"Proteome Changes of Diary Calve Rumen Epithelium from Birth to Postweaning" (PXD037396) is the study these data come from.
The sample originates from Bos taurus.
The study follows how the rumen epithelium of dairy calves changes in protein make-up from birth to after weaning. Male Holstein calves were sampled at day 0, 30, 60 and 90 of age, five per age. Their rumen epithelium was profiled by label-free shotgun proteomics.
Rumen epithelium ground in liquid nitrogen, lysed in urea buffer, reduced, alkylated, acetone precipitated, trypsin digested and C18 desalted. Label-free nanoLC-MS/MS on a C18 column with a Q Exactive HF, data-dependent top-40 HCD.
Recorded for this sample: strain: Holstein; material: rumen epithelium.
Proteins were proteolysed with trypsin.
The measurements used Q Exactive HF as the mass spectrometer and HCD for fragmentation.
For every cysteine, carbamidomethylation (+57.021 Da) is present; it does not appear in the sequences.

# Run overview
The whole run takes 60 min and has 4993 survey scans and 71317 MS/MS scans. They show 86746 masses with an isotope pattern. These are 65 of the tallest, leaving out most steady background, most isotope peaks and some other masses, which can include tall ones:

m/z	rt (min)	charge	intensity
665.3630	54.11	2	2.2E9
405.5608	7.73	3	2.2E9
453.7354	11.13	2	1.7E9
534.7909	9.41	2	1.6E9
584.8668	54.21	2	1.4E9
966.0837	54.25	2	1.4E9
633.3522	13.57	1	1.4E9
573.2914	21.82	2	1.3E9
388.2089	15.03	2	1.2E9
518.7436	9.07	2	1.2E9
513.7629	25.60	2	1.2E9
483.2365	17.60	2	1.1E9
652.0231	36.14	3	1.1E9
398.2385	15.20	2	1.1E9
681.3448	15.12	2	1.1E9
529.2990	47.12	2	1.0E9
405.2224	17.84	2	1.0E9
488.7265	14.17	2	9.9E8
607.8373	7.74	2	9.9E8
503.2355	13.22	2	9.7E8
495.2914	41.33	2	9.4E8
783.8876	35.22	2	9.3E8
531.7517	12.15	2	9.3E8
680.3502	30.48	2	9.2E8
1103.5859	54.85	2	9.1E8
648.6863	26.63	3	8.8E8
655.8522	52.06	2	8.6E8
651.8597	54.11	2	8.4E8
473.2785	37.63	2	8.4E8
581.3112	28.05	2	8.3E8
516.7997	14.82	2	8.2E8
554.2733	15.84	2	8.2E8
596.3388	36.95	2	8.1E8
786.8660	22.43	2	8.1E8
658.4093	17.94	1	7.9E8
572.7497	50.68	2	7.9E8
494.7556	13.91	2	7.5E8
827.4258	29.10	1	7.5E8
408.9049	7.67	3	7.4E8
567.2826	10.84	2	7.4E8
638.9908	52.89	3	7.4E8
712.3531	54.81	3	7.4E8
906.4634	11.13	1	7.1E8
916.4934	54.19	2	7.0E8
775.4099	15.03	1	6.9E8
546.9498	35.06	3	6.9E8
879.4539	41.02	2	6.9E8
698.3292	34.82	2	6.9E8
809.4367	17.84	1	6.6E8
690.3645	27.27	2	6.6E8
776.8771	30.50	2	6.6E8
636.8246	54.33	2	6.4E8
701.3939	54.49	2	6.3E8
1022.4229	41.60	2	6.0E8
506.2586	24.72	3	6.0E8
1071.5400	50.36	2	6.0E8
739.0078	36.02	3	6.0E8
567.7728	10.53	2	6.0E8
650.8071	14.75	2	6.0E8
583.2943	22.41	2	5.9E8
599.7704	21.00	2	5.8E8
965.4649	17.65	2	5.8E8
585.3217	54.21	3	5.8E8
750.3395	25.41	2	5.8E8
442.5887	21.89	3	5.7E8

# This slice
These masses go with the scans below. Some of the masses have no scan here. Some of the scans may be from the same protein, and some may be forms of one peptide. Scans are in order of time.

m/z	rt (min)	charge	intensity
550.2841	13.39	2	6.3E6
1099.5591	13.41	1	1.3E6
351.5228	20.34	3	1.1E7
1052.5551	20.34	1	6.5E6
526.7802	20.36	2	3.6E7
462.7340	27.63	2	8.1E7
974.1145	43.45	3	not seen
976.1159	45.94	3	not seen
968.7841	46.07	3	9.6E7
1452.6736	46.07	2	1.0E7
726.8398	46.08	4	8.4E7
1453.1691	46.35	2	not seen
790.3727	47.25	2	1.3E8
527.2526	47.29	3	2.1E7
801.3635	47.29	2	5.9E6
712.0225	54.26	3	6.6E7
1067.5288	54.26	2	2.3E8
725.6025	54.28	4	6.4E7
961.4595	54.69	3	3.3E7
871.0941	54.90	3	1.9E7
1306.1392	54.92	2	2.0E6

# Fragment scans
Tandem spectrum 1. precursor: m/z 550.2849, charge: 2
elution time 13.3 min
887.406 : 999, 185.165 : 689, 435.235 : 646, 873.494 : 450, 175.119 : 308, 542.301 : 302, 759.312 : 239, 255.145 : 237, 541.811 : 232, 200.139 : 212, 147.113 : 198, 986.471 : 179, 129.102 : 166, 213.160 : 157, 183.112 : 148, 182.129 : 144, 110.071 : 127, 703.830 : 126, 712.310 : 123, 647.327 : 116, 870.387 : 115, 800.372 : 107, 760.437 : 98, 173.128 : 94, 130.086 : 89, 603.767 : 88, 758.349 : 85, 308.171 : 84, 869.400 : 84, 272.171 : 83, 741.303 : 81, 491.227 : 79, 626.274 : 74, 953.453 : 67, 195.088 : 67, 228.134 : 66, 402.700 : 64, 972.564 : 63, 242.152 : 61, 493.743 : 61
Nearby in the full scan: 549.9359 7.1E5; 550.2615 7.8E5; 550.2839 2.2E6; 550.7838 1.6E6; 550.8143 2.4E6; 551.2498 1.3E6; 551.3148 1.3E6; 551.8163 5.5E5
Rank 1: LVSSTSDLQK with a sodium ion in place of a proton (+21.982 Da); the site is not settled
Estimated confidence: 90%
Competing matches: n/a
Source protein: Hydroxymethylglutaryl-CoA synthase, mitochondrial (HMGCS2, Q2KIE6)
Peaks accounted for: 147.113 y_1, 800.372 y_7, 887.406 y_8, 986.471 y_9, 493.743 y_9 2+, 213.160 b_2, 712.310 b_7, 953.453 b_9, 129.102 y_1-H2O, 130.086 y_1-NH3, 869.400 y_8-H2O, 870.387 y_8-NH3, 185.165 a_2

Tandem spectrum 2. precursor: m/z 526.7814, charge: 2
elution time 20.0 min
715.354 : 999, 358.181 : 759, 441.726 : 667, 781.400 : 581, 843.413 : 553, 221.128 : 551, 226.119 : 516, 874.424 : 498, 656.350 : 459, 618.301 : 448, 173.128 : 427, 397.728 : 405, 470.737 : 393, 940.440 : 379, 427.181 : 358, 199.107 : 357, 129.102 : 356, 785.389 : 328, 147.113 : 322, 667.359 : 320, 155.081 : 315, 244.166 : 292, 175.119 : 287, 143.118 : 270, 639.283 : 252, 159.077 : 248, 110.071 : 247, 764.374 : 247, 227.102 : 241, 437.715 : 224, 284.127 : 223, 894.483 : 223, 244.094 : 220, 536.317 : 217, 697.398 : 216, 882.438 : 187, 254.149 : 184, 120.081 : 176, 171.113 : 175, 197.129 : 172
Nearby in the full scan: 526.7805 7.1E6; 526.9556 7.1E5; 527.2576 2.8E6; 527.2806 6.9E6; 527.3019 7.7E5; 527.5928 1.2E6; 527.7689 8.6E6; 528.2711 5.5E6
Rank 1: ASLNMFNKK
Estimated confidence: 99%
Competing matches: n/a
Source protein: Hydroxymethylglutaryl-CoA synthase, mitochondrial (HMGCS2, Q2KIE6)
Peaks accounted for: 147.113 y_1, 536.317 y_4, 667.359 y_5, 781.400 y_6, 894.483 y_7, 159.077 b_2, 129.102 y_1-H2O, 764.374 y_6-NH3, 254.149 b_3-H2O, 244.166 a_3, 120.081 imm(F)

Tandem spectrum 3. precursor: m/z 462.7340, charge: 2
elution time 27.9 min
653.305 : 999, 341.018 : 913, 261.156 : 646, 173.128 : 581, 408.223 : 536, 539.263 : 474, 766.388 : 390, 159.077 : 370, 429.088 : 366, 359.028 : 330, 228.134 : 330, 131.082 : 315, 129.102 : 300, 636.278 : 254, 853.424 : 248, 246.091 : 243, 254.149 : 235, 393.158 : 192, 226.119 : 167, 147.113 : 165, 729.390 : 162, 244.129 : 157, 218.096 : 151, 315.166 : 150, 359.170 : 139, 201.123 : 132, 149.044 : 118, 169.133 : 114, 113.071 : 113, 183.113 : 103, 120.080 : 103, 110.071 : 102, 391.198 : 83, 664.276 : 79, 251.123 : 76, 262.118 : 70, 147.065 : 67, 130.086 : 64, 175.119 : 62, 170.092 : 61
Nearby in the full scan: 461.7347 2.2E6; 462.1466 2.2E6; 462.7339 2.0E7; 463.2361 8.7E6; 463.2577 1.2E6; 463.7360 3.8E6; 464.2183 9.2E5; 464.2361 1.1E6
Compared with scan 2, this peptide measures about 128.09 Da lighter. The peaks in common include that scan's b_2 and y_1. Moved by the same mass: scan 2's y_4 to 408.223 (y_3 here), y_5 to 539.263 (y_4 here), y_6 to 653.305 (y_5 here), y_7 to 766.388 (y_6 here).
Rank 1: ASLNMFNK
Estimated confidence: 99%
Competing matches: n/a
Source protein: Hydroxymethylglutaryl-CoA synthase, mitochondrial (HMGCS2, Q2KIE6)
Peaks accounted for: 147.113 y_1, 261.156 y_2, 408.223 y_3, 539.263 y_4, 653.305 y_5, 766.388 y_6, 853.424 y_7, 159.077 b_2, 129.102 y_1-H2O, 130.086 y_1-NH3, 244.129 y_2-NH3, 391.198 y_3-NH3, 636.278 y_5-NH3, 254.149 b_3-H2O, 131.082 a_2, 173.128 internal-SL-CO, 183.113 internal-SL-H2O, 201.123 internal-SL, 218.096 internal-NM-CO, 228.134 internal-LN, 246.091 internal-NM, 262.118 internal-FN, 315.166 internal-SLN, 393.158 internal-NMF, 120.080 imm(F)

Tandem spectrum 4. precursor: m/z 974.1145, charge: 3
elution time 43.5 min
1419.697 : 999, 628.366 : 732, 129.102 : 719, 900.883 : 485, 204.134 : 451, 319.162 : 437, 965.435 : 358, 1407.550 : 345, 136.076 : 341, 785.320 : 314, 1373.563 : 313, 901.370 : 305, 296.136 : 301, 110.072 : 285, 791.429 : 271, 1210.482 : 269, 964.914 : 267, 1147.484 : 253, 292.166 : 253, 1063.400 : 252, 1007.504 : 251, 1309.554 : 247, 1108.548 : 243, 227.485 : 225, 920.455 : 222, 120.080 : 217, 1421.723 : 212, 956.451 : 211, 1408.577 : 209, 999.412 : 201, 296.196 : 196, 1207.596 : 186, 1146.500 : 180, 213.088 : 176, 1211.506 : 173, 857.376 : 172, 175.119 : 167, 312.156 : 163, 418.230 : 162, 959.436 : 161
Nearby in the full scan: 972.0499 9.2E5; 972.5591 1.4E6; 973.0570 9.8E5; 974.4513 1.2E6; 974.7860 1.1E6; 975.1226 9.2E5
Rank 1: GTHM[Oxidation]ENVYDFYKPDVTSEYPLVDGK
Estimated confidence: 99%
Competing matches: n/a
Source protein: Hydroxymethylglutaryl-CoA synthase, mitochondrial (HMGCS2, Q2KIE6)
Peaks accounted for: 204.134 y_2, 319.162 y_3, 418.230 y_4, 628.366 y_6, 791.429 y_7, 1007.504 y_9, 1108.548 y_10, 1419.697 y_13, 296.136 b_3, 785.320 b_7, 1063.400 b_9, 1210.482 b_10, 1373.563 b_11, 857.376 b_14 2+, 129.102 y_1-H2O, 999.412 b_9-CH4SO, 1309.554 b_11-CH4SO, 213.088 internal-PD, 292.166 internal-YK, 312.156 internal-PDV, 110.072 imm(H), 120.080 imm(F), 136.076 imm(Y)

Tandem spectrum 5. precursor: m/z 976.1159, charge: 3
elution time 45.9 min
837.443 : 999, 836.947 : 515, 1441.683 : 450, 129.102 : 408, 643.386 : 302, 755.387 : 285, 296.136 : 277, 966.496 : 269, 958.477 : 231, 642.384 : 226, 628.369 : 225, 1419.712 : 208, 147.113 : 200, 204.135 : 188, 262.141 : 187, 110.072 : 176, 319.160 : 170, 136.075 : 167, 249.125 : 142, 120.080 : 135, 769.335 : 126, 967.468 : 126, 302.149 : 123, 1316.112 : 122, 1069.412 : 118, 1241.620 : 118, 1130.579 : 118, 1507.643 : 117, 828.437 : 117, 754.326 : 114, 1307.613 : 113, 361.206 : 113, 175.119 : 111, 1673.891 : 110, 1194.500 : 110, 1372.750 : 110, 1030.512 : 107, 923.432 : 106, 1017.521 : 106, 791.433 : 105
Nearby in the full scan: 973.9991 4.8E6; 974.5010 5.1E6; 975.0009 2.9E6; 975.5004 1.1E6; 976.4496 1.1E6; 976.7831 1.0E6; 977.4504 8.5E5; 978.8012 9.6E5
Rank 1: GTHMENVYDFYKPDVTSEYPLVDGK plus a sodium ion in place of a proton (+21.982 Da), site not determined
Estimated confidence: 40%
Competing matches: something unlisted 60%
Source protein: Hydroxymethylglutaryl-CoA synthase, mitochondrial (HMGCS2, Q2KIE6), if the peptide is right
Peaks accounted for: 147.113 y_1, 204.135 y_2, 319.160 y_3, 628.369 y_6, 791.433 y_7, 1419.712 y_13, 1316.112 y_22 2+, 923.432 y_23 3+, 296.136 b_3, 769.335 b_7, 1069.412 b_9, 1507.643 b_12, 754.326 b_12 2+, 129.102 y_1-H2O, 1307.613 y_22-NH3 2+, 110.072 imm(H), 120.080 imm(F), 136.075 imm(Y)

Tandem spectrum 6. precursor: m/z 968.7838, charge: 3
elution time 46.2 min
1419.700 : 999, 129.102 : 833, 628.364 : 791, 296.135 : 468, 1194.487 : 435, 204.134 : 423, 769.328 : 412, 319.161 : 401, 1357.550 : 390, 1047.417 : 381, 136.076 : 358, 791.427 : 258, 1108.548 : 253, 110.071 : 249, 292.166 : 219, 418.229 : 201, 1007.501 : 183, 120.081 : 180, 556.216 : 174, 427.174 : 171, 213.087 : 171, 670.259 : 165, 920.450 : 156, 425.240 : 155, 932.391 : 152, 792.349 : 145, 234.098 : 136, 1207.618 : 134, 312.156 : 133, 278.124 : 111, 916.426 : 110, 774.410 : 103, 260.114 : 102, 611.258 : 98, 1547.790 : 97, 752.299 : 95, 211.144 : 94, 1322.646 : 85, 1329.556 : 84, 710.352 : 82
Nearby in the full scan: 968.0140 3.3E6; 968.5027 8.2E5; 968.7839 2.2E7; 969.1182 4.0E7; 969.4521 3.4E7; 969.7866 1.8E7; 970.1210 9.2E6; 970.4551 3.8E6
Relative to scan 4, the neutral mass is about 15.99 Da lighter. Recurring here: scan 4's y_2, y_3, y_4, y_6, y_7, y_9, y_10 and y_13. Moved by the same mass: that scan's b_7 to 769.328, b_9 to 1047.417, b_10 to 1194.487, b_11 to 1357.550.
Rank 1: GTHMENVYDFYKPDVTSEYPLVDGK
Estimated confidence: 99%
Competing matches: n/a
Source protein: Hydroxymethylglutaryl-CoA synthase, mitochondrial (HMGCS2, Q2KIE6)
Peaks accounted for: 204.134 y_2, 319.161 y_3, 418.229 y_4, 628.364 y_6, 791.427 y_7, 1007.501 y_9, 1108.548 y_10, 1207.618 y_11, 1322.646 y_12, 1419.700 y_13, 710.352 y_13 2+, 1547.790 y_14, 296.135 b_3, 427.174 b_4, 556.216 b_5, 670.259 b_6, 769.328 b_7, 932.391 b_8, 1047.417 b_9, 1194.487 b_10, 1357.550 b_11, 129.102 y_1-H2O, 278.124 b_3-H2O, 752.299 b_7-NH3, 1329.556 a_11, 211.144 internal-PL, 213.087 internal-PD, 292.166 internal-YK, 312.156 internal-PDV, 425.240 internal-PLVD, 110.071 imm(H), 120.081 imm(F), 136.076 imm(Y)

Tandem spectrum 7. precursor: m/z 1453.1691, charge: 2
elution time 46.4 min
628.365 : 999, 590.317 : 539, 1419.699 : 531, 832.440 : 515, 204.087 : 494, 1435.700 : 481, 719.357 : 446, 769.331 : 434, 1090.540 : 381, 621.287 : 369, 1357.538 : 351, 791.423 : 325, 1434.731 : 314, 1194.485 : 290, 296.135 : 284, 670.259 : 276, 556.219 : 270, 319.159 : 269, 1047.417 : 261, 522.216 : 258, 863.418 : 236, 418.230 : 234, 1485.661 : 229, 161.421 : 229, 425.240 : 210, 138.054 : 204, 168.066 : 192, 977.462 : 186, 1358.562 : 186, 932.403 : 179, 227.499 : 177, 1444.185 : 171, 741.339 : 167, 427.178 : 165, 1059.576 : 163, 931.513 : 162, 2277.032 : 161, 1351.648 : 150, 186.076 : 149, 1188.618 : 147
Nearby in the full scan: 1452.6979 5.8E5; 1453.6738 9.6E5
Rank 1: GTHMENVYDFYKPDVTSEYPLVDGK isolated at M+1
Estimated confidence: 99%
Competing matches: n/a
Source protein: Hydroxymethylglutaryl-CoA synthase, mitochondrial (HMGCS2, Q2KIE6)
Peaks accounted for: 319.159 y_3, 418.230 y_4, 628.365 y_6, 791.423 y_7, 1419.699 y_13, 296.135 b_3, 427.178 b_4, 556.219 b_5, 670.259 b_6, 769.331 b_7, 932.403 b_8, 1047.417 b_9, 1194.485 b_10, 1357.538 b_11, 1485.661 b_12, 1090.540 y_10-H2O, 741.339 a_7, 425.240 internal-PLVD

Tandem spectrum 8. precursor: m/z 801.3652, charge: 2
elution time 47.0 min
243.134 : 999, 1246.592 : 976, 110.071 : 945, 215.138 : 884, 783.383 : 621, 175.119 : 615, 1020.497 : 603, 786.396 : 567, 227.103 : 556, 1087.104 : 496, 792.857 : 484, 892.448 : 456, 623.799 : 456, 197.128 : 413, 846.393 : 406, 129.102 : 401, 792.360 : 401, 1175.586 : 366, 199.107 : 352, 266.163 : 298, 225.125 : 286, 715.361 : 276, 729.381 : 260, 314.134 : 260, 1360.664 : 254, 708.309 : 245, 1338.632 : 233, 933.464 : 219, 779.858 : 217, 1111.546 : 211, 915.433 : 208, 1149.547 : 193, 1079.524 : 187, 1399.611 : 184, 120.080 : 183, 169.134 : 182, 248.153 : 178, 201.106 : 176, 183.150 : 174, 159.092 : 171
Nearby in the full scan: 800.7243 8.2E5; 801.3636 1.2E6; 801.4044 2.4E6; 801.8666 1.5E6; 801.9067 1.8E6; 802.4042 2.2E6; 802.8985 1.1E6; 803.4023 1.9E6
Rank 1: VSPEEFTEIMNQR with a sodium ion in place of a proton (+21.982 Da) (unlocalised)
Estimated confidence: 40%
Competing matches: something unlisted 60%
Source protein: Hydroxymethylglutaryl-CoA synthase, mitochondrial (HMGCS2, Q2KIE6), if the peptide is right
Peaks accounted for: 175.119 y_1, 708.309 y_11 2+, 1020.497 y_8-H2O, 1149.547 y_9-H2O, 792.360 p-H2O 2+, 792.857 p-NH3 2+, 120.080 imm(F)

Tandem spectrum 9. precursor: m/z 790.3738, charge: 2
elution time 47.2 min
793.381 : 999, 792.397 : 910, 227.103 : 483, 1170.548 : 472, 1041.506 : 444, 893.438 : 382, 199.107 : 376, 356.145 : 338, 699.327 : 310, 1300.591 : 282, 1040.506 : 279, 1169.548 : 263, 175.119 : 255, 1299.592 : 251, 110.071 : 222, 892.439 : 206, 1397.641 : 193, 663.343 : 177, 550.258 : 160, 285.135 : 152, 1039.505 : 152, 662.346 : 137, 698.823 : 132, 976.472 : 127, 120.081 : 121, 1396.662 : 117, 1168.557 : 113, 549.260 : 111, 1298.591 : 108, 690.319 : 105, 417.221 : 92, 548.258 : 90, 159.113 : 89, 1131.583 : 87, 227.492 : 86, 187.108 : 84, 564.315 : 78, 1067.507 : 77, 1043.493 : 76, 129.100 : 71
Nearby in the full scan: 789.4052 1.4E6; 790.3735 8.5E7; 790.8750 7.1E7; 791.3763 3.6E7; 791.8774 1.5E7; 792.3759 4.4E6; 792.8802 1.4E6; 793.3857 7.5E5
Rank 1: VSPEEFTEIMNQR
Estimated confidence: 90%
Competing matches: n/a
Source protein: Hydroxymethylglutaryl-CoA synthase, mitochondrial (HMGCS2, Q2KIE6)
Peaks accounted for: 175.119 y_1, 417.221 y_3, 548.258 y_4, 187.108 b_2, 159.113 a_2, 120.081 imm(F)

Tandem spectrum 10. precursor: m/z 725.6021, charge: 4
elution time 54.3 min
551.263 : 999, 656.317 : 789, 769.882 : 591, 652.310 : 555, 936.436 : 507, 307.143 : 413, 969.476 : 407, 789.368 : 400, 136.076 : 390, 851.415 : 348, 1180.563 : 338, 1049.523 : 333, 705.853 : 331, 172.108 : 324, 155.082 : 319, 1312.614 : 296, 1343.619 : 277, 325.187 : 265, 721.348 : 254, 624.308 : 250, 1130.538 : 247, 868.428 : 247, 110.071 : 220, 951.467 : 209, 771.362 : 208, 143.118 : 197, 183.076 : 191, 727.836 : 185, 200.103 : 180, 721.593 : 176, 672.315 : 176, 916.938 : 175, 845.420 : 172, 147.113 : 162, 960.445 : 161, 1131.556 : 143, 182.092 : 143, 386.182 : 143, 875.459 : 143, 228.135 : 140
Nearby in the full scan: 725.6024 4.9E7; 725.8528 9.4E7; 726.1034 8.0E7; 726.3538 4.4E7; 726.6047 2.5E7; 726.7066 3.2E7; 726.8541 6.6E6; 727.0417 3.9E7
Rank 1: QAGIDRPFTLDDVQYMIFHTPFCK
Estimated confidence: 90%
Competing matches: n/a
Source protein: Hydroxymethylglutaryl-CoA synthase, mitochondrial (HMGCS2, Q2KIE6)
Peaks accounted for: 147.113 y_1, 307.143 y_2, 551.263 y_4, 652.310 y_5, 789.368 y_6, 936.436 y_7, 1049.523 y_8, 1180.563 y_9, 1343.619 y_10, 672.315 y_10 2+, 200.103 b_2, 771.362 y_6-H2O, 386.182 y_6-H2O 2+, 727.836 y_11-NH3 2+, 182.092 b_2-H2O, 183.076 b_2-NH3, 624.308 b_6-NH3, 868.428 b_8-NH3, 969.476 b_9-NH3, 1312.614 b_12-NH3, 656.317 b_12-H2O 2+, 705.853 b_13-H2O 2+, 769.882 b_14-H2O 2+, 851.415 b_15-H2O 2+, 916.938 b_16-H2O 2+, 172.108 a_2, 228.135 internal-VQ, 110.071 imm(H), 136.076 imm(Y)

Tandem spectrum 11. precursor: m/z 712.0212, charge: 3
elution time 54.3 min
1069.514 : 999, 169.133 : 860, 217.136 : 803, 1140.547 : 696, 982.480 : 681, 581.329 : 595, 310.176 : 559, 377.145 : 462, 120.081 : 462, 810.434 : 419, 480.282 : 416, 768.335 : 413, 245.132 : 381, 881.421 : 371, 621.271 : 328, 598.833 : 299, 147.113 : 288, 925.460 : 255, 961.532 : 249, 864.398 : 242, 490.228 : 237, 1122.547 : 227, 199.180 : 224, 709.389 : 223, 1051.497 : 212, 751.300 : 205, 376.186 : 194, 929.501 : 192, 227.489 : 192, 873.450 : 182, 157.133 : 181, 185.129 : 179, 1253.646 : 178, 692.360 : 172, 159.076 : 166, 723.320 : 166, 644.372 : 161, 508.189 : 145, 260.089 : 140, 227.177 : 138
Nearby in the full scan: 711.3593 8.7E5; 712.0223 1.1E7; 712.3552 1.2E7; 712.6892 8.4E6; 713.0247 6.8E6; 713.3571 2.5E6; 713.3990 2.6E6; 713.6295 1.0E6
Rank 1: LMFNDFLLASGDTQTGIYK
Estimated confidence: 99%
Competing matches: n/a
Source protein: Hydroxymethylglutaryl-CoA synthase, mitochondrial (HMGCS2, Q2KIE6)
Peaks accounted for: 147.113 y_1, 310.176 y_2, 480.282 y_4, 581.329 y_5, 709.389 y_6, 810.434 y_7, 925.460 y_8, 982.480 y_9, 1069.514 y_10, 1140.547 y_11, 1253.646 y_12, 245.132 b_2, 621.271 b_5, 768.335 b_6, 881.421 b_7, 692.360 y_6-NH3, 1051.497 y_10-H2O, 1122.547 y_11-H2O, 864.398 b_7-NH3, 217.136 a_2, 157.133 internal-LA-CO, 159.076 internal-AS, 185.129 internal-LA, 199.180 internal-LL-CO, 227.177 internal-LL, 260.089 internal-SGD, 376.186 internal-DFL, 377.145 internal-FND, 490.228 internal-NDFL, 508.189 internal-MFND, 120.081 imm(F)

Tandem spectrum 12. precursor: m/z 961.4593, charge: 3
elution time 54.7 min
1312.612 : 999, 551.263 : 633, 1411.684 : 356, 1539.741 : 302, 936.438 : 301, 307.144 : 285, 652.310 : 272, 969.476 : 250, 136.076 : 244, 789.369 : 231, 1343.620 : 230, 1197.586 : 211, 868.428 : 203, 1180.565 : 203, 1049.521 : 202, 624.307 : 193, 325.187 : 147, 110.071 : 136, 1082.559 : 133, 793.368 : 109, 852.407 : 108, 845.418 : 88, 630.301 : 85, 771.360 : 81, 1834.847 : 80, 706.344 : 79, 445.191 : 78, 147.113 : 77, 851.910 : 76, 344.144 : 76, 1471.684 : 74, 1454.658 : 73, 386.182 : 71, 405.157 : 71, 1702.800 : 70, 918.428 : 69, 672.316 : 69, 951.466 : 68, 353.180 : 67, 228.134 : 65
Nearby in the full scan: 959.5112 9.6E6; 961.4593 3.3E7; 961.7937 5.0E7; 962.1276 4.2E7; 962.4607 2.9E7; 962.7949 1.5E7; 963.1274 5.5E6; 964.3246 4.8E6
Against scan 10, the neutral mass is about 17.02 Da lighter. Shared peaks include that scan's y_4, y_5, y_6, y_7, y_8, y_9, y_10 and y_10 2+.
Rank 1: [Gln->pyro-Glu]-QAGIDRPFTLDDVQYMIFHTPFCK
Estimated confidence: 99%
Competing matches: n/a
Source protein: Hydroxymethylglutaryl-CoA synthase, mitochondrial (HMGCS2, Q2KIE6)
Peaks accounted for: 147.113 y_1, 307.144 y_2, 551.263 y_4, 652.310 y_5, 789.369 y_6, 936.438 y_7, 1049.521 y_8, 1180.565 y_9, 1343.620 y_10, 672.316 y_10 2+, 1471.684 y_11, 353.180 b_4, 624.307 b_6, 868.428 b_8, 969.476 b_9, 1082.559 b_10, 1197.586 b_11, 1312.612 b_12, 1411.684 b_13, 706.344 b_13 2+, 1539.741 b_14, 1702.800 b_15, 851.910 b_15 2+, 771.360 y_6-H2O, 386.182 y_6-H2O 2+, 918.428 y_7-H2O, 1454.658 y_11-NH3, 951.466 b_9-H2O, 325.187 a_4, 228.134 internal-VQ, 344.144 internal-LDD, 405.157 internal-PFC, 445.191 internal-TLDD, 110.071 imm(H), 136.076 imm(Y), 852.407 b_15 2+ iso1

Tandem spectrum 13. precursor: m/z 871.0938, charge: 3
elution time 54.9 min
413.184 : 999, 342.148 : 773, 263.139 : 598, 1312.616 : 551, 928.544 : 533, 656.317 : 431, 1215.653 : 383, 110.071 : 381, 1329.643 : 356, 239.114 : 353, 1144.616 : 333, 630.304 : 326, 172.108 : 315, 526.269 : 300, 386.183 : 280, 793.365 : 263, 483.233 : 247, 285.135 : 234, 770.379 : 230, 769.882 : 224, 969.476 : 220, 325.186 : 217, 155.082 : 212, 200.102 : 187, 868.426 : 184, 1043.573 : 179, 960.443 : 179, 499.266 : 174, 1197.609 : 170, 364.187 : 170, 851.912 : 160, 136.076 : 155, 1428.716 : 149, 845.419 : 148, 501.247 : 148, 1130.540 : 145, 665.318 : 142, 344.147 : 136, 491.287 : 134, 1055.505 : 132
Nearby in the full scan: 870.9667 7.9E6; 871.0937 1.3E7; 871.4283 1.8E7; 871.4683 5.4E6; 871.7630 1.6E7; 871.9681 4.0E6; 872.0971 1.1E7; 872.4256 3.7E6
Relative to scan 10, the neutral mass is about 288.12 Da lighter. Recurring here: that scan's b_2. Moved by the same mass: that scan's y_4 to 263.139 (y_2 here), y_5 to 364.187 (y_3 here), y_6 to 501.247 (y_4 here), y_10 to 1055.505 (y_8 here).
Rank 1: QAGIDRPFTLDDVQYMIFHTPF
Estimated confidence: 90%
Competing matches: n/a
Source protein: Hydroxymethylglutaryl-CoA synthase, mitochondrial (HMGCS2, Q2KIE6)
Peaks accounted for: 263.139 y_2, 364.187 y_3, 501.247 y_4, 1055.505 y_8, 200.102 b_2, 1329.643 b_12, 665.318 b_12 2+, 1428.716 b_13, 483.233 y_4-H2O, 630.304 y_5-H2O, 239.114 b_3-H2O, 868.426 b_8-NH3, 969.476 b_9-NH3, 1312.616 b_12-NH3, 656.317 b_12-H2O 2+, 769.882 b_14-H2O 2+, 770.379 b_14-NH3 2+, 851.912 b_15-NH3 2+, 172.108 a_2, 285.135 internal-FH, 344.147 internal-LDD, 386.183 internal-FHT, 499.266 internal-IFHT, 110.071 imm(H), 136.076 imm(Y)

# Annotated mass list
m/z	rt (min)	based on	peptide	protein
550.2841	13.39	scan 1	LVSSTSDLQK and a sodium ion in place of a proton (+21.982 Da), position not fixed by the fragments	HMGCS2
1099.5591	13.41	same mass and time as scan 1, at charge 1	LVSSTSDLQK with a sodium ion in place of a proton (+21.982 Da) (unlocalised)	HMGCS2
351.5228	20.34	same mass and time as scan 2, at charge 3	ASLNMFNKK	HMGCS2
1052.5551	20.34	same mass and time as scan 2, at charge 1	ASLNMFNKK	HMGCS2
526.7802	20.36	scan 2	ASLNMFNKK	HMGCS2
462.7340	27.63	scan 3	ASLNMFNK	HMGCS2
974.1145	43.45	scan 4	GTHM[Oxidation]ENVYDFYKPDVTSEYPLVDGK	HMGCS2
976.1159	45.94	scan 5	GTHMENVYDFYKPDVTSEYPLVDGK + a sodium ion in place of a proton (+21.982 Da) (site open) (only a guess)	HMGCS2, if the peptide is right
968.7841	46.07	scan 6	GTHMENVYDFYKPDVTSEYPLVDGK	HMGCS2
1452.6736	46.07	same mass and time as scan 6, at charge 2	GTHMENVYDFYKPDVTSEYPLVDGK	HMGCS2
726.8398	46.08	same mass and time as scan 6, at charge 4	GTHMENVYDFYKPDVTSEYPLVDGK	HMGCS2
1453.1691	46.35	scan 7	GTHMENVYDFYKPDVTSEYPLVDGK isolated at M+1	HMGCS2
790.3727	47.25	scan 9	VSPEEFTEIMNQR	HMGCS2
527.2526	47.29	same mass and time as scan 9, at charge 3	VSPEEFTEIMNQR	HMGCS2
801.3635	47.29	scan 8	VSPEEFTEIMNQR and a sodium ion in place of a proton (+21.982 Da), position not fixed by the fragments (only a guess)	HMGCS2, if the peptide is right
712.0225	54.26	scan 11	LMFNDFLLASGDTQTGIYK	HMGCS2
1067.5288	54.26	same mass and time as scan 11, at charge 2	LMFNDFLLASGDTQTGIYK	HMGCS2
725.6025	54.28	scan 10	QAGIDRPFTLDDVQYMIFHTPFCK	HMGCS2
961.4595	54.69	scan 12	[Gln->pyro-Glu]-QAGIDRPFTLDDVQYMIFHTPFCK	HMGCS2
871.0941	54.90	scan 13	QAGIDRPFTLDDVQYMIFHTPF	HMGCS2
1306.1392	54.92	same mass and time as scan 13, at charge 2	QAGIDRPFTLDDVQYMIFHTPF	HMGCS2

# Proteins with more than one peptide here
- Scans 1, 2, 3, 4, 6, 7, 9, 10, 11, 12 and 13: 8 peptides of Hydroxymethylglutaryl-CoA synthase, mitochondrial (HMGCS2, Q2KIE6). These scans cover residues 232-256, 283-306, 315-333, 359-367, 438-447 and 455-467 of its 508 residues. Scans 5 and 8 may belong here too.